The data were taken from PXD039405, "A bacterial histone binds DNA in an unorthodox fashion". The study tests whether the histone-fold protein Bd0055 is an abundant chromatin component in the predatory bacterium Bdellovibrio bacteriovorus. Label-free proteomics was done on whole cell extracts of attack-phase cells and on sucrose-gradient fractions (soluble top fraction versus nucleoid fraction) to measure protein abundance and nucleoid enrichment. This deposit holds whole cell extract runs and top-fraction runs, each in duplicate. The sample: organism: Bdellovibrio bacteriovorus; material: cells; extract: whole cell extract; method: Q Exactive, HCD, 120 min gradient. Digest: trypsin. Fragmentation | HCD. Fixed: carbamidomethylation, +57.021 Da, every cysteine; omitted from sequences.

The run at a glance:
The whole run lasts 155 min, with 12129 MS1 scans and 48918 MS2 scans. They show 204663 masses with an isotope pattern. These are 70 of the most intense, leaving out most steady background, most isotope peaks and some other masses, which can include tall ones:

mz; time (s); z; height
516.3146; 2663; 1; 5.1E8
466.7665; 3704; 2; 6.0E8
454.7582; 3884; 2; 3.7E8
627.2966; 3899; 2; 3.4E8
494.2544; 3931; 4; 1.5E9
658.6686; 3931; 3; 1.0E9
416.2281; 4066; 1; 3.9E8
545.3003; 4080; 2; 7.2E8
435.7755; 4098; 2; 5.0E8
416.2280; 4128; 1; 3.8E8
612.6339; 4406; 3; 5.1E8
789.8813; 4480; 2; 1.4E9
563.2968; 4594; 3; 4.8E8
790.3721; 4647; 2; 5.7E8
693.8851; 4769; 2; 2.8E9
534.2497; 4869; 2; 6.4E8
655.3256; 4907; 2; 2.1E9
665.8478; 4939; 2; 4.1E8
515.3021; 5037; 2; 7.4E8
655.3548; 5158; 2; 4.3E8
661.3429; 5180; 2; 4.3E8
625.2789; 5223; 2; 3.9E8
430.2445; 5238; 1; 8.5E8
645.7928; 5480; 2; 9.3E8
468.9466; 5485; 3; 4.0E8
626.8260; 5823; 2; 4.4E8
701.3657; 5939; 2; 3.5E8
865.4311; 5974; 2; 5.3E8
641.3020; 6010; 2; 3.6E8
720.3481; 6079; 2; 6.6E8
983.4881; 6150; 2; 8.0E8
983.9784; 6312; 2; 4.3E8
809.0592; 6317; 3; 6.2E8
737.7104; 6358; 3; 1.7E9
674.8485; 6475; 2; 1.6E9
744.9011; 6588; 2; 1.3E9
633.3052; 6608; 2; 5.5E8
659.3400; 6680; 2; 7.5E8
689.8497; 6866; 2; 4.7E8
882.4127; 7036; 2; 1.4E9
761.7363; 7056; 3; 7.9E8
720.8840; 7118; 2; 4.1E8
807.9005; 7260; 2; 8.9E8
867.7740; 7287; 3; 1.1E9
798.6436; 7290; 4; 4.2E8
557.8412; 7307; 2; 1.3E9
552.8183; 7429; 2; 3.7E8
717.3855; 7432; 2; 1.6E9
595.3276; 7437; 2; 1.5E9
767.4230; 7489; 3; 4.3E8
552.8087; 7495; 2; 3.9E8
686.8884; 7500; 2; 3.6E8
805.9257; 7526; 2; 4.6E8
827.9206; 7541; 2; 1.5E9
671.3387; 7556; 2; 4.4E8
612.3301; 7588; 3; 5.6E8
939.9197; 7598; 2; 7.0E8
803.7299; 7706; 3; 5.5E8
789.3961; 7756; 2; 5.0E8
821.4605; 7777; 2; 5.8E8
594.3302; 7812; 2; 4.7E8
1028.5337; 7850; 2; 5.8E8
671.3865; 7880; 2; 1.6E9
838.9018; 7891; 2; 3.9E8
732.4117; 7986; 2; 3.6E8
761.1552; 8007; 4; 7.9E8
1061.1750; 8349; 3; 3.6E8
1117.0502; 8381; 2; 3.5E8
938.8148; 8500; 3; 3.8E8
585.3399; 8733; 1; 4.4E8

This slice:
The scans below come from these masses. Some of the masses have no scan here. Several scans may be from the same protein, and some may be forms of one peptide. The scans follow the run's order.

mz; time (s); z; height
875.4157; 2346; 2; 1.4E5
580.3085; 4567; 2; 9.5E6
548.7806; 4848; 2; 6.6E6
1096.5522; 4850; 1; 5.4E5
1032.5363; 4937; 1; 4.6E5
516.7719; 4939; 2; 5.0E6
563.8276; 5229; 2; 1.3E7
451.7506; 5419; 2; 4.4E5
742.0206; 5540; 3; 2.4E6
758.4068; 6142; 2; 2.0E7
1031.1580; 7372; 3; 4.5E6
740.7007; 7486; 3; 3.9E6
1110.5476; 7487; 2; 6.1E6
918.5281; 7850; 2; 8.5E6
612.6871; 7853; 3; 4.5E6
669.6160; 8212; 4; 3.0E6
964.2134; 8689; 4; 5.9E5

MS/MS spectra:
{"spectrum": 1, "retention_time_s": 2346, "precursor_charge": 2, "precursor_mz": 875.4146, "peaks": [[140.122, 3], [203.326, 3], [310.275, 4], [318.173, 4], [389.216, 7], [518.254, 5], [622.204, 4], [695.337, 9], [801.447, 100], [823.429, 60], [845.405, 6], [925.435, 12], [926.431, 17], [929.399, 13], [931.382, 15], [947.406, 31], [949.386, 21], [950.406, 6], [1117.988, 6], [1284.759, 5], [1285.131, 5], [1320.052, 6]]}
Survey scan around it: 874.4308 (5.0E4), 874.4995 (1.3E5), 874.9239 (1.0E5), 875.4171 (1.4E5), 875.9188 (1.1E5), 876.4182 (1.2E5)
Proposed peptide: no reliable match

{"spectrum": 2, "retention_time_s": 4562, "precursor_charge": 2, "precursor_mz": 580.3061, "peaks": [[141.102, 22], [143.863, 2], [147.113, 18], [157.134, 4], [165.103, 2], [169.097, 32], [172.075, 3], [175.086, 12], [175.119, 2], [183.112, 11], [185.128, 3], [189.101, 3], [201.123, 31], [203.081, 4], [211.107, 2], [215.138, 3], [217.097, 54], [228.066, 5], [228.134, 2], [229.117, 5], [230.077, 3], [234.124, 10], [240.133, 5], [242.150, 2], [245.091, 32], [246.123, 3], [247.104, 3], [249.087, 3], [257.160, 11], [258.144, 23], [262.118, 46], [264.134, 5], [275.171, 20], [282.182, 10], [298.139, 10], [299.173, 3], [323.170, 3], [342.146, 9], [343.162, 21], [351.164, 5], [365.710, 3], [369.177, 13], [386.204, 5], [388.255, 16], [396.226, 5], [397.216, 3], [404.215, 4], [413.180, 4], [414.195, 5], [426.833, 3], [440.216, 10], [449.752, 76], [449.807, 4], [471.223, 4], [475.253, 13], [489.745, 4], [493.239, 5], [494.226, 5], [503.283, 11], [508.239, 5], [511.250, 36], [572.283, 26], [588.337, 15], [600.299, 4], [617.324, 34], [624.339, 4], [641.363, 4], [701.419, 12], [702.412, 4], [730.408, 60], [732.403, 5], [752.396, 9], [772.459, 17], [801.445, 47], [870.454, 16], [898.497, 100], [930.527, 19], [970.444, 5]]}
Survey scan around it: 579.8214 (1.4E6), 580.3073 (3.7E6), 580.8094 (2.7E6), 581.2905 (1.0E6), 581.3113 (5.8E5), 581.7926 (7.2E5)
Proposed peptide: FNPAINDLQK
P(correct): 90%
Explained peaks:
- y8, 898.50
- y8++, 449.75
- y6, 730.41
- y7, 801.45
- b2, 262.12
- int PAIND, 511.25
- y5, 617.32
- int PA, 169.10
- b2-NH3, 245.09
- y2-NH3, 258.14
- int PA-CO, 141.10
- int IND, 343.16
- y2, 275.17
- y1, 147.11
- y3, 388.26
- y4, 503.28
- y2-H2O, 257.16
- a2, 234.12
- int PAI, 282.18
- b3-NH3, 342.15
- int AIND, 414.20
- int NPAI, 396.23
- int NDLQ, 471.22
- b4-NH3, 413.18
- int AI-CO, 157.13
- y5-NH3, 600.30
- int ND, 230.08
- int AI, 185.13
- y6++, 365.71
- int AIN, 299.17
- int LQ, 242.15
- int IN, 228.13
Another precursor seems to contribute: EVSAALLAEQK/2 at m/z 579.82, with b2 229.12, y3 404.22, y4 475.25, y5 588.34, y6 701.42, y7 772.46, y9 930.53

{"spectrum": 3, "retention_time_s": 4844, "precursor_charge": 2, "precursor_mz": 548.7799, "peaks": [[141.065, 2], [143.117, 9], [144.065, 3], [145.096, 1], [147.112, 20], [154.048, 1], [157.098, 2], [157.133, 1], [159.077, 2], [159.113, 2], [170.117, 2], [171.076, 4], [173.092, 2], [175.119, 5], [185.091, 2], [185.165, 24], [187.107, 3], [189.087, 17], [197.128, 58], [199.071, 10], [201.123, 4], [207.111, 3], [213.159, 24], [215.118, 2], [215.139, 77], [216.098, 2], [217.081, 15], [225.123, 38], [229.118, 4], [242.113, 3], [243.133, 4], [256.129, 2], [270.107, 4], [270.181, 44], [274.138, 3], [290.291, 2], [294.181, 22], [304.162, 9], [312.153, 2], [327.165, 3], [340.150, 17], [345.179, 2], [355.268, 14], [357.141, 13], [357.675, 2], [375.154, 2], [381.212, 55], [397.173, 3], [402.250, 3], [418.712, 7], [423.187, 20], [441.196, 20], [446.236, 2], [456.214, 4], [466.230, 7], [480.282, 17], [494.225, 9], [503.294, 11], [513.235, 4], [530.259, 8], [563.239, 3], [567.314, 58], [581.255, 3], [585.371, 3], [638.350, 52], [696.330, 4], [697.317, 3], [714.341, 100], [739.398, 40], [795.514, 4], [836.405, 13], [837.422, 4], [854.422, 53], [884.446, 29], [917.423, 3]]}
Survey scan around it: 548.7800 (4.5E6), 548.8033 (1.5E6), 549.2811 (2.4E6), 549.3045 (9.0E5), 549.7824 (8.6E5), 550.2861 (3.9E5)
Proposed peptide: ELDTASVSFK
P(correct): 99%
Explained peaks:
- a2, 215.14
- y5, 567.31
- y3, 381.21
- y8, 854.42
- y6, 638.35
- y7, 739.40
- b2-H2O, 225.12
- y2, 294.18
- y1, 147.11
- b4-H2O, 441.20
- y4, 480.28
- int DT-CO, 189.09
- b3-H2O, 340.15
- int DT, 217.08
- y8-H2O, 836.41
- int DT-H2O, 199.07
- y8-H2O++, 418.71
- int LD-CO, 201.12
- int LD, 229.12
- b2, 243.13
- int SVS, 274.14
- int SV, 187.11
- int ASVS, 345.18
- int SV-CO, 159.11
- int TA, 173.09
- int SVS-H2O, 256.13
- int AS, 159.08
- int AS-H2O, 141.07
- int TA-CO, 145.10
Another precursor seems to contribute: LVGIPSPEER/2 at m/z 548.80, with y1 175.12, b2 213.16, b3 270.18, y2 304.16, y4 530.26, y6 714.34, y8 884.45

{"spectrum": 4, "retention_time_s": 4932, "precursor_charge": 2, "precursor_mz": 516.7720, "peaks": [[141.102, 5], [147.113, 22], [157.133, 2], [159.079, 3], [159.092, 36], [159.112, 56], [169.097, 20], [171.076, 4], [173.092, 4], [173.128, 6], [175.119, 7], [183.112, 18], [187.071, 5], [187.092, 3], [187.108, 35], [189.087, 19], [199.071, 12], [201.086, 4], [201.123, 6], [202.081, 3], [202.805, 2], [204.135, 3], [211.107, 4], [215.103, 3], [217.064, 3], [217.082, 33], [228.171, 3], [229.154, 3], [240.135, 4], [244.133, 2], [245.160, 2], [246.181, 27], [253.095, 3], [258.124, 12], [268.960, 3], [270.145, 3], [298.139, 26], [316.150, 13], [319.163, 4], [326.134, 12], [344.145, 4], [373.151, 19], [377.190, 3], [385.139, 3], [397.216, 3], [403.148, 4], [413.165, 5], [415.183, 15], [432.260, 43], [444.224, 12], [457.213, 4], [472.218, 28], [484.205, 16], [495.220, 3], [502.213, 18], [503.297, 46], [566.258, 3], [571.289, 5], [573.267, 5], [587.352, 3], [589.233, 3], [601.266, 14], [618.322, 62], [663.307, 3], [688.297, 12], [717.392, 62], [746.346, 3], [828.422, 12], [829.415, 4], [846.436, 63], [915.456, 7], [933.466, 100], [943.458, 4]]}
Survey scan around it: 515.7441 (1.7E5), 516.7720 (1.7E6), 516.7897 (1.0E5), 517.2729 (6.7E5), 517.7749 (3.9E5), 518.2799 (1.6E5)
Proposed peptide: VSEVDEAKR
P(correct): 99%
Explained peaks:
- y8, 933.47
- y7, 846.44
- y6, 717.39
- y5, 618.32
- a2, 159.11
- y4, 503.30
- b2, 187.11
- int SE, 217.08
- b3-H2O, 298.14
- b2-H2O, 169.10
- int SE-CO, 189.09
- int VDEA, 415.18
- b3, 316.15
- int SE-H2O, 199.07
- y7-H2O, 828.42
- int EVD-H2O, 326.13
- y8-H2O, 915.46
- y1, 175.12
- int EVD, 344.15
- int EA, 201.09
- int EA-CO, 173.09
- y7-NH3, 829.42
- int VD, 215.10
- b4-H2O, 397.22

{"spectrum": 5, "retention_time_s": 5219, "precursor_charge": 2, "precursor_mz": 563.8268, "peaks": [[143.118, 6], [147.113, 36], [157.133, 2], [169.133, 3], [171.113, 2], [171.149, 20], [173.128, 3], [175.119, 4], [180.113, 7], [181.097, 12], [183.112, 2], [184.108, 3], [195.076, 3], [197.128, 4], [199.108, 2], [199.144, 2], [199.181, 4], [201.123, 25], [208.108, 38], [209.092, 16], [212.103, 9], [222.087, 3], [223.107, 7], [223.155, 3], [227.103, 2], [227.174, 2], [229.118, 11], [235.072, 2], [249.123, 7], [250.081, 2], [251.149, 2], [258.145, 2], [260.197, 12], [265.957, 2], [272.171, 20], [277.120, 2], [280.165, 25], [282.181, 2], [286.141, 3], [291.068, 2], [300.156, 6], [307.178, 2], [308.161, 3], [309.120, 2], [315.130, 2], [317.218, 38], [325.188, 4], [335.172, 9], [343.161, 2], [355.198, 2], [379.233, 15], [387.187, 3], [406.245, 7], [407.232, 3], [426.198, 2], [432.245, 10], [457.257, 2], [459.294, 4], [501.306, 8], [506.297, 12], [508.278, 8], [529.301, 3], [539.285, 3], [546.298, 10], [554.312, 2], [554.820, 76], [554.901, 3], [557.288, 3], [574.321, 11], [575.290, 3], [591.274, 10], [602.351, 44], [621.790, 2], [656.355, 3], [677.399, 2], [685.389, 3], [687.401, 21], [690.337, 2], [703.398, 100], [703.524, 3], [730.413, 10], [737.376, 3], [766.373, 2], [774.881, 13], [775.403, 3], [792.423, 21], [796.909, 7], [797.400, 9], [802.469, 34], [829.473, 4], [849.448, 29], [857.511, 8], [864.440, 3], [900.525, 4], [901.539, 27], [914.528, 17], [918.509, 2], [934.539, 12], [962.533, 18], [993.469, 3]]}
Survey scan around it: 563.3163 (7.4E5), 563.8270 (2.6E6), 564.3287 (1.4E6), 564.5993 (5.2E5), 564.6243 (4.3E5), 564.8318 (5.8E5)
Proposed peptide: QPVVTGLDGLK
P(correct): 99%
Explained peaks:
- y7, 703.40
- parent-H2O++, 554.82
- y6, 602.35
- b2-H2O, 208.11
- y3, 317.22
- y1, 147.11
- y8, 802.47
- b9-H2O, 849.45
- y9, 901.54
- int VT, 201.12
- b8-H2O, 792.42
- int VV-CO, 171.15
- b10-H2O, 962.53
- b2-NH3, 209.09
- y2, 260.20
- int LD, 229.12
- y4, 432.25
- b5-NH3, 508.28
- b4-H2O, 406.25
- int GL-CO, 143.12
- int PV, 197.13
- b3, 325.19
- b4-NH3, 407.23
- b3-NH3, 308.16
- int GLD, 286.14
- y7-H2O, 685.39
- int PV-CO, 169.13
- int VT-CO, 173.13
- int TGLD, 387.19
- b3-H2O, 307.18
- b7-H2O, 677.40
- int VV, 199.14
- int GLDG, 343.16
- int VT-H2O, 183.11
- int GL, 171.11
- int VTG, 258.15

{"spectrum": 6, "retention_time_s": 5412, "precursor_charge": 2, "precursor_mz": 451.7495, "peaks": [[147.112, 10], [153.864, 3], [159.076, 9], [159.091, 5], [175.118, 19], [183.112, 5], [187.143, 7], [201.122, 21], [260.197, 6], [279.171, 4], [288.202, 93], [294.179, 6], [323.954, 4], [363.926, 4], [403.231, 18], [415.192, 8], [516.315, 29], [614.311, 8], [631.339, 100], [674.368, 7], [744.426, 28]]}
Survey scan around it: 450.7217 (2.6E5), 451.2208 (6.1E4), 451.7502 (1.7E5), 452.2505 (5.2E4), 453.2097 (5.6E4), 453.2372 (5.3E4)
Proposed peptide: SAIDEVIR
P(correct): 95%
Explained peaks:
- y5, 631.34
- y2, 288.20
- y4, 516.32
- y6, 744.43
- y1, 175.12
- b2, 159.08
- y5-NH3, 614.31

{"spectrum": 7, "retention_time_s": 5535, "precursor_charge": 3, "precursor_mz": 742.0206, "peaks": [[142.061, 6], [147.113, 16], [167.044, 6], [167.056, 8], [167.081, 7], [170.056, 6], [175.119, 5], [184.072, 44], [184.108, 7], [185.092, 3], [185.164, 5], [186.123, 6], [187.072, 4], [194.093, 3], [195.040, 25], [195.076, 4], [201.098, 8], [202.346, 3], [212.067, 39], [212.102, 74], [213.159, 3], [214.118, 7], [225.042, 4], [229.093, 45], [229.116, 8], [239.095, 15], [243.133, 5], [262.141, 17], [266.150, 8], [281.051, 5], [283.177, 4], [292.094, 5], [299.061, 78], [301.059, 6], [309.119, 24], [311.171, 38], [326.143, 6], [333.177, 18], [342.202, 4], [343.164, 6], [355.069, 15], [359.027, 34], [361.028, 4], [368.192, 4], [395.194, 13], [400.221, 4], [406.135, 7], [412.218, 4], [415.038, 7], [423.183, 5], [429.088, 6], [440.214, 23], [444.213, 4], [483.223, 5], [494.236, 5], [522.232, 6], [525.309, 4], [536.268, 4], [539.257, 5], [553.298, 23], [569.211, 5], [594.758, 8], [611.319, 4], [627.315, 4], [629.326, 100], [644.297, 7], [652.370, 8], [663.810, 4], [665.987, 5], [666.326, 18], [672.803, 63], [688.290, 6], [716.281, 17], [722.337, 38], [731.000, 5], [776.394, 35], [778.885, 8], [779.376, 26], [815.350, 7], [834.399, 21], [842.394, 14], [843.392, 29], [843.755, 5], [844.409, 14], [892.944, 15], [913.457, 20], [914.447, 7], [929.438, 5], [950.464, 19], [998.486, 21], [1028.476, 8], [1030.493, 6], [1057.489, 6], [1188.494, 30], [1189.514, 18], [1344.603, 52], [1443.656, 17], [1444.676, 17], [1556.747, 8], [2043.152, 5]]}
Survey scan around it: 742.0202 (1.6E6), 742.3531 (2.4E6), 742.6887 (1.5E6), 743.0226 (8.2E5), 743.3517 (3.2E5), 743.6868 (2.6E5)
Proposed peptide: NNPNVELVGVCDHFPAQADK
P(correct): 99%
Explained peaks:
- y6, 629.33
- int NP, 212.10
- y12++, 672.80
- y12, 1344.60
- b2, 229.09
- b2-NH3, 212.07
- y13++, 722.34
- int PNV, 311.17
- y7, 776.39
- y10, 1188.49
- y15++, 843.39
- b3-NH3, 309.12
- int PNVEL, 553.30
- int PNVE, 440.21
- y15-H2O++, 834.40
- y18++, 998.49
- y8, 913.46
- y3, 333.18
- y2, 262.14
- y13, 1443.66
- y1, 147.11
- y16++, 892.94
- int PNVELV, 652.37
- y14++, 778.89
- int VE, 229.12
- y14, 1556.75
- y9, 1028.48
- y10++, 594.76
- a2, 201.10
- y11++, 644.30
- int NP-CO, 184.11
- int NV, 214.12
- b5-NH3, 522.23
- int NVE, 343.16
- b3, 326.14
- int NV-CO, 186.12
- y18+++, 665.99
- int LV-CO, 185.16
- b5, 539.26
- int PAQAD, 483.22
- int EL, 243.13
- y12-H2O++, 663.81
- y6-H2O, 611.32
- y4-NH3, 444.21
- int PAQA, 368.19
- int VEL, 342.20
- int AD, 187.07
- int LV, 213.16

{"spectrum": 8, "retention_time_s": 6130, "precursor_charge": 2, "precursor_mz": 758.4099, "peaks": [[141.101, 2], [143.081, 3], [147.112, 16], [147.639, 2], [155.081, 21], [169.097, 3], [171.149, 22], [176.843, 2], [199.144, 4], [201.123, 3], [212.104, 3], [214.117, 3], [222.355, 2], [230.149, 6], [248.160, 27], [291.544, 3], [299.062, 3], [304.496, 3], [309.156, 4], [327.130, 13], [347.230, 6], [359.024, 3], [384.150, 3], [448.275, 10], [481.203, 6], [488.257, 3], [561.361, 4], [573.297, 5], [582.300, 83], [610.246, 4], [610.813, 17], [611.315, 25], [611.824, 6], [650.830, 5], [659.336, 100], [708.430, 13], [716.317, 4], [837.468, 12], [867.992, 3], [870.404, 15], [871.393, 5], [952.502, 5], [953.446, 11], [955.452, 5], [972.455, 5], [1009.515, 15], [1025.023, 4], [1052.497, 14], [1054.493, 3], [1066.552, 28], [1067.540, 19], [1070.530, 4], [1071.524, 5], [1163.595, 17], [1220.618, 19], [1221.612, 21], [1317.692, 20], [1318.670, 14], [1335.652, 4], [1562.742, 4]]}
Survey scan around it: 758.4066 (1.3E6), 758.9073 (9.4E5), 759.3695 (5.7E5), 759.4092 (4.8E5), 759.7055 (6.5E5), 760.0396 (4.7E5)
Proposed peptide: VVPGPGGDEFLTVTK
P(correct): 99%
Explained peaks:
- y13++, 659.34
- y11++, 582.30
- y10, 1066.55
- y2, 248.16
- y12++ isotope, 611.32
- a2, 171.15
- int PG, 155.08
- y12 isotope, 1221.61
- y12, 1220.62
- y12++, 610.81
- y11, 1163.60
- y1, 147.11
- y9, 1009.52
- y6, 708.43
- int PGGD, 327.13
- y7, 837.47
- y4, 448.28
- y2-H2O, 230.15
- y3, 347.23
- int PGPGGD, 481.20
- y8, 952.50
- y11-H2O++, 573.30
- b10, 955.45
- y13-NH3++, 650.83
- b2, 199.14
- y5, 561.36
- int PGPG, 309.16
- int TV, 201.12
- int GPG, 212.10

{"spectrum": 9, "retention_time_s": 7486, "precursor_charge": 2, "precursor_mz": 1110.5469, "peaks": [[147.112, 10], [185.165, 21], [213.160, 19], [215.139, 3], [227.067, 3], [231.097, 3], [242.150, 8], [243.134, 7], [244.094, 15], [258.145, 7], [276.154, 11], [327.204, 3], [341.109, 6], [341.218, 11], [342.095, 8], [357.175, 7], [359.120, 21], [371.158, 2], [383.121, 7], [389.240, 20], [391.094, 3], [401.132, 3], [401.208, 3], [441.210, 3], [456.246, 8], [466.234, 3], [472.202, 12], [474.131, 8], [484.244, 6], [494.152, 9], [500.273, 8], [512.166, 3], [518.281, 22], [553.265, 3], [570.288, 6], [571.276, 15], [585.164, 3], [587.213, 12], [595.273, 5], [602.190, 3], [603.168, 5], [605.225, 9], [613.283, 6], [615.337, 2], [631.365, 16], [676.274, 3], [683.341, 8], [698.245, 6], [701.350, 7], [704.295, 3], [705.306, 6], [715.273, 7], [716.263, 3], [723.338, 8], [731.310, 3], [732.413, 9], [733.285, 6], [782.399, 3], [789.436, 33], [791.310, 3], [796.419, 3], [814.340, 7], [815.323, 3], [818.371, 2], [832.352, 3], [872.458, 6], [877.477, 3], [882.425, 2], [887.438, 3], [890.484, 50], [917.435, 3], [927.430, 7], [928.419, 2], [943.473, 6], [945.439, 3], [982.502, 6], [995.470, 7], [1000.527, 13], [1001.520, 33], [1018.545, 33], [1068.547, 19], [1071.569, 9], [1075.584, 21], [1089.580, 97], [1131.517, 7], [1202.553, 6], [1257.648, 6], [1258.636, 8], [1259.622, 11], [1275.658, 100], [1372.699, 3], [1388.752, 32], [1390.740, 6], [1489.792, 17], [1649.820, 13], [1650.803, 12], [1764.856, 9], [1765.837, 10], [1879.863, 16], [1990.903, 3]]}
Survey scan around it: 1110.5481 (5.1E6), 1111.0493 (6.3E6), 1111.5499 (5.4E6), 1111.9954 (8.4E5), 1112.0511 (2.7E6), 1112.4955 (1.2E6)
Proposed peptide: VLQDDCTLWAQTGTLELEK
P(correct): 99%
Explained peaks:
- y11, 1275.66
- y10, 1089.58
- y8, 890.48
- y9, 1018.55
- y7, 789.44
- y9-NH3, 1001.52
- y12, 1388.75
- y4, 518.28
- a2, 185.17
- int QDD, 359.12
- y3, 389.24
- b2, 213.16
- y13, 1489.79
- y5, 631.37
- y16, 1879.86
- int QD, 244.09
- b5, 571.28
- y14, 1649.82
- y9-H2O, 1000.53
- int LQDD, 472.20
- b3, 341.22
- y2, 276.15
- y1, 147.11
- y6, 732.41
- y10-H2O, 1071.57
- y15, 1764.86
- int LQ, 242.15
- b4, 456.25
- y11-NH3, 1258.64
- y4-H2O, 500.27
- y2-H2O, 258.15
- b8-H2O, 927.43
- b9, 1131.52
- b7-H2O, 814.34
- y17-H2O++, 995.47
- int LQD, 357.18
- int LE, 243.13
- b10, 1202.55
- y11-H2O, 1257.65
- int DDC, 391.09
- y17-NH3, 1990.90
- int TL, 215.14
- b7, 832.35
- b8, 945.44
- a8, 917.44
- b5-H2O, 553.27
- b7-NH3, 815.32
- b6, 731.31
- b8-NH3, 928.42

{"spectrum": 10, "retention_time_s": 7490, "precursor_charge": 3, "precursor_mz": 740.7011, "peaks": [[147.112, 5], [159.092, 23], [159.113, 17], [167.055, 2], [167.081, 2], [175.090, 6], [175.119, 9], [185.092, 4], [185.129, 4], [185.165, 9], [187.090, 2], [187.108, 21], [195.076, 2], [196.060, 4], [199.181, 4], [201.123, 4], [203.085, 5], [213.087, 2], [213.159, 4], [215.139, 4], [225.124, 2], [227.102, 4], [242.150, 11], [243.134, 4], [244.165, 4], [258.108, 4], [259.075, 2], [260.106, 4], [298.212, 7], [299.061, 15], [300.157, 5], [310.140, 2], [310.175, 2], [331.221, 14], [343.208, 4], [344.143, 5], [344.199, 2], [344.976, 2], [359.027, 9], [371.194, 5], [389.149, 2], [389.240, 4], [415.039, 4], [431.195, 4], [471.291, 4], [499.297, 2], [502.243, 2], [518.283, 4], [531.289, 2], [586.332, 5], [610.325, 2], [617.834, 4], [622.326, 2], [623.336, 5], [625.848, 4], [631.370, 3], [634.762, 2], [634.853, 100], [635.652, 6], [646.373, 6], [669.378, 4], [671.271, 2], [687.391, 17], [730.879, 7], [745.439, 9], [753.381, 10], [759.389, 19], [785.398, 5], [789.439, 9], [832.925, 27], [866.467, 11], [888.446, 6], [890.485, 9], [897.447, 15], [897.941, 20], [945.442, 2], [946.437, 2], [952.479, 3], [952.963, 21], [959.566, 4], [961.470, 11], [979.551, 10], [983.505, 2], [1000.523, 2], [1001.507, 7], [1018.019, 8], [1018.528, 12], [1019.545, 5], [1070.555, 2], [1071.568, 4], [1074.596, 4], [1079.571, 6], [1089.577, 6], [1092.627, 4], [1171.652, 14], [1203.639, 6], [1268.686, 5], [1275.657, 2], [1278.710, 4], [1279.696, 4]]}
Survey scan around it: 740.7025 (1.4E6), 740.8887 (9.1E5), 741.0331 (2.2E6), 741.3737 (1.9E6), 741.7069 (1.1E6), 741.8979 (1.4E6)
The same neutral mass as scan 9, at another charge and at about the same time. Shared peaks include that scan's y3, y4, y5, y7, y8, y9, y10 and y11.
Proposed peptide: VLQDDCTLWAQTGTLELEK
P(correct): 90%
Explained peaks:
- imm W, 159.09
- y9, 1018.53
- a2, 185.17
- y8, 890.49
- y7, 789.44
- y9-NH3, 1001.51
- y10, 1089.58
- y1, 147.11
- y10-H2O, 1071.57
- b2, 213.16
- y4, 518.28
- y3, 389.24
- y5, 631.37
- y11, 1275.66
- b8 isotope, 946.44
- y9-H2O, 1000.52
- b8, 945.44

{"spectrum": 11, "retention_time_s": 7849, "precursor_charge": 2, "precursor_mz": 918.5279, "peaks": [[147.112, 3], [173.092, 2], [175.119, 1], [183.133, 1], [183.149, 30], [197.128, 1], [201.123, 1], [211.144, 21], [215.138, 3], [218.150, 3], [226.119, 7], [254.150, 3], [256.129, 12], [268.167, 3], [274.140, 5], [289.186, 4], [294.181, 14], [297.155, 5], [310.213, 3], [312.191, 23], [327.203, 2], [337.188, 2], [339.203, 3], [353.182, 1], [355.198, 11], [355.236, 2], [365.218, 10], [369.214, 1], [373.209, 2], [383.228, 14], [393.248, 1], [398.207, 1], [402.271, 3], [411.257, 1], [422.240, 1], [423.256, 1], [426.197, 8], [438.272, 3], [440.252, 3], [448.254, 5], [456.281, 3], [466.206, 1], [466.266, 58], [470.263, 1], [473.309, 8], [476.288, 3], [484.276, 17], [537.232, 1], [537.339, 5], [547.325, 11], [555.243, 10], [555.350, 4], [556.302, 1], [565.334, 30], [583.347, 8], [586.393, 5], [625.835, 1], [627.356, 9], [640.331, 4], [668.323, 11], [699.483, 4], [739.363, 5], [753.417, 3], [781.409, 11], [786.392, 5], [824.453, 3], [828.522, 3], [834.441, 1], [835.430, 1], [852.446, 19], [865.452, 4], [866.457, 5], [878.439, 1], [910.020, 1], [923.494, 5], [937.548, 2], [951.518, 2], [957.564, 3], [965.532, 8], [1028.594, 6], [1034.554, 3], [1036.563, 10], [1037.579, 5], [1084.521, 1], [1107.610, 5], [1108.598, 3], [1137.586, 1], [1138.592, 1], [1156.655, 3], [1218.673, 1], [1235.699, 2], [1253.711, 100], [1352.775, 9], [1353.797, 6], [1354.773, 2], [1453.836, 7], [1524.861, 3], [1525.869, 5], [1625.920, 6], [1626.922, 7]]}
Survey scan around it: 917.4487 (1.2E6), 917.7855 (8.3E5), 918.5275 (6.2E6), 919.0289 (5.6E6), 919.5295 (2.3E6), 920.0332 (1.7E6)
Proposed peptide: PITATVPQAEELLALAAK
P(correct): 99%
Explained peaks:
- y12, 1253.71
- b5-H2O, 466.27
- a2, 183.15
- b6-H2O, 565.33
- b3, 312.19
- b2, 211.14
- b5, 484.28
- b3-H2O, 294.18
- b4, 383.23
- int TAT-H2O, 256.13
- int PQAEEL, 668.32
- b4-H2O, 365.22
- int PQAEE, 555.24
- y13, 1352.78
- y12++, 627.36
- int PQAE, 426.20
- b6, 583.35
- y5, 473.31
- y14, 1453.84
- y16 isotope, 1626.92
- int PQ, 226.12
- y16, 1625.92
- y10, 1028.59
- int PQA, 297.16
- y6, 586.39
- y15 isotope, 1525.87
- int TAT, 274.14
- y7, 699.48
- y3, 289.19
- a6, 555.35
- y1, 147.11
- y4, 402.27
- int IT, 215.14
- y15, 1524.86
- y5-NH3, 456.28
- y2, 218.15
- y11, 1156.66
- y8, 828.52
- y9, 957.56
- int TATV, 373.21
- a4, 355.24
- int TA, 173.09
- int ALAA, 327.20
- y12-H2O, 1235.70
- y2-NH3, 201.12
- int VP, 197.13
- b11 isotope, 1138.59
- parent-NH3++, 910.02
- int ATVP, 369.21
- b11, 1137.59

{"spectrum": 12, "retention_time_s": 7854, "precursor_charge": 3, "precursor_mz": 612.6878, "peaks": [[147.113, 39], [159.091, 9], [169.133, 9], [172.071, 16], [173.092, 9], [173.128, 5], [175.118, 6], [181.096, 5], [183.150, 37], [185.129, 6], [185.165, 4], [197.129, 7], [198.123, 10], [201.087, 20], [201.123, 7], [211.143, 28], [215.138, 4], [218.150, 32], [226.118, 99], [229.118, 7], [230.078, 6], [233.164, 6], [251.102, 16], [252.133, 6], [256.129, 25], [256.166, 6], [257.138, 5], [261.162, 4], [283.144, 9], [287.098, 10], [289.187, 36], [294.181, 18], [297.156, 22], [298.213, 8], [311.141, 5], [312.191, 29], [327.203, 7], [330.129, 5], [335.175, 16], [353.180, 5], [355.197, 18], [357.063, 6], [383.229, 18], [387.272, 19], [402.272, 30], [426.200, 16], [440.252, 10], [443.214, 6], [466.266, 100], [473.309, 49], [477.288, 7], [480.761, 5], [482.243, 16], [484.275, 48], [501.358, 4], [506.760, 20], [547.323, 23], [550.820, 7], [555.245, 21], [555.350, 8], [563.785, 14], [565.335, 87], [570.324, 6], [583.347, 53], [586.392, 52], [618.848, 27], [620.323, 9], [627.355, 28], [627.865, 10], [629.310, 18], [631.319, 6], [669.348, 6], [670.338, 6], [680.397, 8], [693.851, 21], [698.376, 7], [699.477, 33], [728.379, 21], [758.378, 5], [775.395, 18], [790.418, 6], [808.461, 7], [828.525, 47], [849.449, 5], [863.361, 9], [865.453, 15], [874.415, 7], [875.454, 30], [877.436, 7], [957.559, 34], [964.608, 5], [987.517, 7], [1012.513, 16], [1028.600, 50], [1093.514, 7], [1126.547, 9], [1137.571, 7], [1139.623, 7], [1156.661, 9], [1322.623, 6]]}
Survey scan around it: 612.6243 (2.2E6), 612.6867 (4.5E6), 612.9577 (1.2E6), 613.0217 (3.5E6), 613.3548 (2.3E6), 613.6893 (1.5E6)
The same neutral mass as scan 11, at another charge and at about the same time. Shared peaks include scan 11's y5, y6, y7, y8, y9, y10, y11 and y12++.
Proposed peptide: PITATVPQAEELLALAAK
P(correct): 99%
Explained peaks:
- b5-H2O, 466.27
- int PQ, 226.12
- b6-H2O, 565.34
- b6, 583.35
- y6, 586.39
- y10, 1028.60
- y5, 473.31
- b5, 484.28
- y8, 828.53
- y1, 147.11
- a2, 183.15
- y3, 289.19
- y9, 957.56
- y7, 699.48
- y2, 218.15
- y4, 402.27
- b3, 312.19
- b2, 211.14
- y12++, 627.36
- y12-NH3++, 618.85
- int PQA, 297.16
- int PQAEE, 555.25
- int AE, 201.09
- b3-H2O, 294.18
- b4, 383.23
- int PQAE, 426.20
- int PQ-CO, 198.12
- int VP-CO, 169.13
- y11, 1156.66
- int TA, 173.09
- a6, 555.35
- int LLA, 298.21
- b7, 680.40
- y11-NH3, 1139.62
- b11, 1137.57
- b8, 808.46
- int ALAA, 327.20
- y2-NH3, 201.12
- int VP, 197.13
- int ALA, 256.17
- int LA, 185.13
- int AEEL, 443.21
- y11-NH3++, 570.32
- int AEE, 330.13
- int IT, 215.14

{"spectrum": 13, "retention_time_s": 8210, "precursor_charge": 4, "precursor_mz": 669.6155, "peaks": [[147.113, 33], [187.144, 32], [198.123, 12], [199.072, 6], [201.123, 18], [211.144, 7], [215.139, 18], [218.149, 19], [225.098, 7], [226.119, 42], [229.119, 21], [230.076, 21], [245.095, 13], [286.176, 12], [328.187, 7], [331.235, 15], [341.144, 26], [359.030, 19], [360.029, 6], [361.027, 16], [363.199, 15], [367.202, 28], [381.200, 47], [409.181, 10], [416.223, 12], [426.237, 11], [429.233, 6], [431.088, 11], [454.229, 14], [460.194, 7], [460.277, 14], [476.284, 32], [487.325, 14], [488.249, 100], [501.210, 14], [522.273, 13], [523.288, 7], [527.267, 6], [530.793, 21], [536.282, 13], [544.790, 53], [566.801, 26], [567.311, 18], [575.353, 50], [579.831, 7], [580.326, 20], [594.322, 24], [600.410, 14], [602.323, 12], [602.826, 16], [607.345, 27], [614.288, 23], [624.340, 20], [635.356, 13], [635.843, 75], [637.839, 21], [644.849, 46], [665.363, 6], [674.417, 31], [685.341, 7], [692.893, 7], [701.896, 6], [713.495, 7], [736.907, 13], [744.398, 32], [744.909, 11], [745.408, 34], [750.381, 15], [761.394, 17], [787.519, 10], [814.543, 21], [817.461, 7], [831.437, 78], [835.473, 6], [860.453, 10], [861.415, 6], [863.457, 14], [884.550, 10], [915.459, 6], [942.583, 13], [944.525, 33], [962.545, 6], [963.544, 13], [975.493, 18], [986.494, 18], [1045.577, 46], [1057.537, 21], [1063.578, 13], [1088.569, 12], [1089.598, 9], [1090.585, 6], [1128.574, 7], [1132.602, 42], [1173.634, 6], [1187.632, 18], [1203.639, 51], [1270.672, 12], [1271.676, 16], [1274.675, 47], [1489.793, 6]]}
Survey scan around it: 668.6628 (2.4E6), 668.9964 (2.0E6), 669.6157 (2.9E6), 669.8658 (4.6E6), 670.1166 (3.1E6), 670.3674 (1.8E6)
Proposed peptide: PQDLIGHVDLVTIAASTLSHFELAK
P(correct): 99%
Explained peaks:
- b9++, 488.25
- y7, 831.44
- b12-H2O++, 635.84
- b10++, 544.79
- y11, 1203.64
- b7++, 381.20
- y12, 1274.68
- b12++, 644.85
- y9, 1045.58
- y10, 1132.60
- b2, 226.12
- y1, 147.11
- y8, 944.53
- int TI-CO, 187.14
- y6, 744.40
- y5, 607.35
- b3, 341.14
- y10++, 566.80
- b11++, 594.32
- y12++, 637.84
- int DL, 229.12
- b6, 624.34
- y2, 218.15
- int TI, 215.14
- b9, 975.49
- y2-NH3, 201.12
- b11, 1187.63
- b5, 567.31
- b7, 761.39
- y11++ isotope, 602.83
- b12-NH3, 1271.68
- y3, 331.24
- y4, 460.28
- b4, 454.23
- int SHFE, 501.21
- b10-NH3++, 536.28
- b14++, 736.91
- a2, 198.12
- int TIA, 286.18
- y7++, 416.22
- y11++, 602.32
- b10, 1088.57
- b12-H2O, 1270.67
- a4, 426.24
- y14++, 744.91
- int GHVD, 409.18
- b8, 860.45
- int VDL, 328.19
- y9++, 523.29
- int SH, 225.10
- y23+++, 817.46
- parent-NH3++++, 665.36
- int DLVT, 429.23

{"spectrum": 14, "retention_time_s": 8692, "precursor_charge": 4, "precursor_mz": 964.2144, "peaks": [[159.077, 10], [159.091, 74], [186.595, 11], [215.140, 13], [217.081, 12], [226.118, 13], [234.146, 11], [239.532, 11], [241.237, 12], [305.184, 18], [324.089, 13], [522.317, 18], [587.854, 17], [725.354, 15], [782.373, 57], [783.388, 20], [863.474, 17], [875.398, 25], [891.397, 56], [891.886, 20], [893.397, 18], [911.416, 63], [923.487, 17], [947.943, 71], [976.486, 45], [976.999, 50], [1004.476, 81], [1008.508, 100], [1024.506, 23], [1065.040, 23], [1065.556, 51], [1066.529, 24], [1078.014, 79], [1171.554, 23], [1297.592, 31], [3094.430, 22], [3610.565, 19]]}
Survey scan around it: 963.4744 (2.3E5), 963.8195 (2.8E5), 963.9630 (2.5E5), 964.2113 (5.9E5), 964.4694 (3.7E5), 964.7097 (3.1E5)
Proposed peptide: GSDVSVLHDLM(+15.99)IHDMDLLFWLTGSEIESMTGTGTK with an M+2 precursor
P(correct): 60%
Alternative assignments: GSDVSVLHDLMIHDM(+15.99)DLLFWLTGSEIESMTGTGTK with an M+2 precursor (confidence 30%)
Explained peaks, taking the likeliest candidate:
- b18++, 1004.48
- b19++, 1078.01
- imm W, 159.09
- b17++, 947.94
- y9, 911.42
- y8, 782.37
- b16++, 891.40
- y13, 1297.59
- y10, 1024.51
- y9-H2O, 893.40
- y3, 305.18
- int LT, 215.14
- int SE, 217.08
- int TG, 159.08

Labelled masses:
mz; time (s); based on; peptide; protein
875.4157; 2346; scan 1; unknown; -
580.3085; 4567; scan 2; FNPAINDLQK; Oxidoreductase family protein (Q6MMX6)
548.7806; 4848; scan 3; ELDTASVSFK; Oxidoreductase family protein (Q6MMX6)
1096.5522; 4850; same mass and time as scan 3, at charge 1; ELDTASVSFK; Oxidoreductase family protein (Q6MMX6)
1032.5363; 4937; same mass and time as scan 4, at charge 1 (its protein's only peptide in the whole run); VSEVDEAKR; ydhW (rests on one peptide)
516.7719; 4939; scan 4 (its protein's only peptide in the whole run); VSEVDEAKR; ydhW (rests on one peptide)
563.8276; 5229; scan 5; QPVVTGLDGLK; Oxidoreductase family protein (Q6MMX6)
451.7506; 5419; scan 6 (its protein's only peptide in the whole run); SAIDEVIR; Hypothetical abductin-like protein (Q6MKL6) (rests on one peptide)
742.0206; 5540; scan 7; NNPNVELVGVCDHFPAQADK; Oxidoreductase family protein (Q6MMX6)
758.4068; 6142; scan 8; VVPGPGGDEFLTVTK; Oxidoreductase family protein (Q6MMX6)
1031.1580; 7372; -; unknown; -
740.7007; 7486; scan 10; VLQDDCTLWAQTGTLELEK; Oxidoreductase family protein (Q6MMX6)
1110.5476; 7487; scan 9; VLQDDCTLWAQTGTLELEK; Oxidoreductase family protein (Q6MMX6)
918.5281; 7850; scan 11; PITATVPQAEELLALAAK; Oxidoreductase family protein (Q6MMX6)
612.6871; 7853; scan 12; PITATVPQAEELLALAAK; Oxidoreductase family protein (Q6MMX6)
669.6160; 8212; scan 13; PQDLIGHVDLVTIAASTLSHFELAK; Oxidoreductase family protein (Q6MMX6)
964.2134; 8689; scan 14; GSDVSVLHDLM(+15.99)IHDMDLLFWLTGSEIESMTGTGTK with an M+2 precursor (site uncertain); Oxidoreductase family protein (Q6MMX6)

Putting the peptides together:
- Scans 2, 3, 5, 7, 8, 9, 10, 11, 12, 13 and 14: 9 peptides of Oxidoreductase family protein (Bd1496, Q6MMX6). These scans cover residues 25-44, 57-81, 95-112, 125-134, 154-188, 193-202, 226-259 and 284-294 of its 308 residues.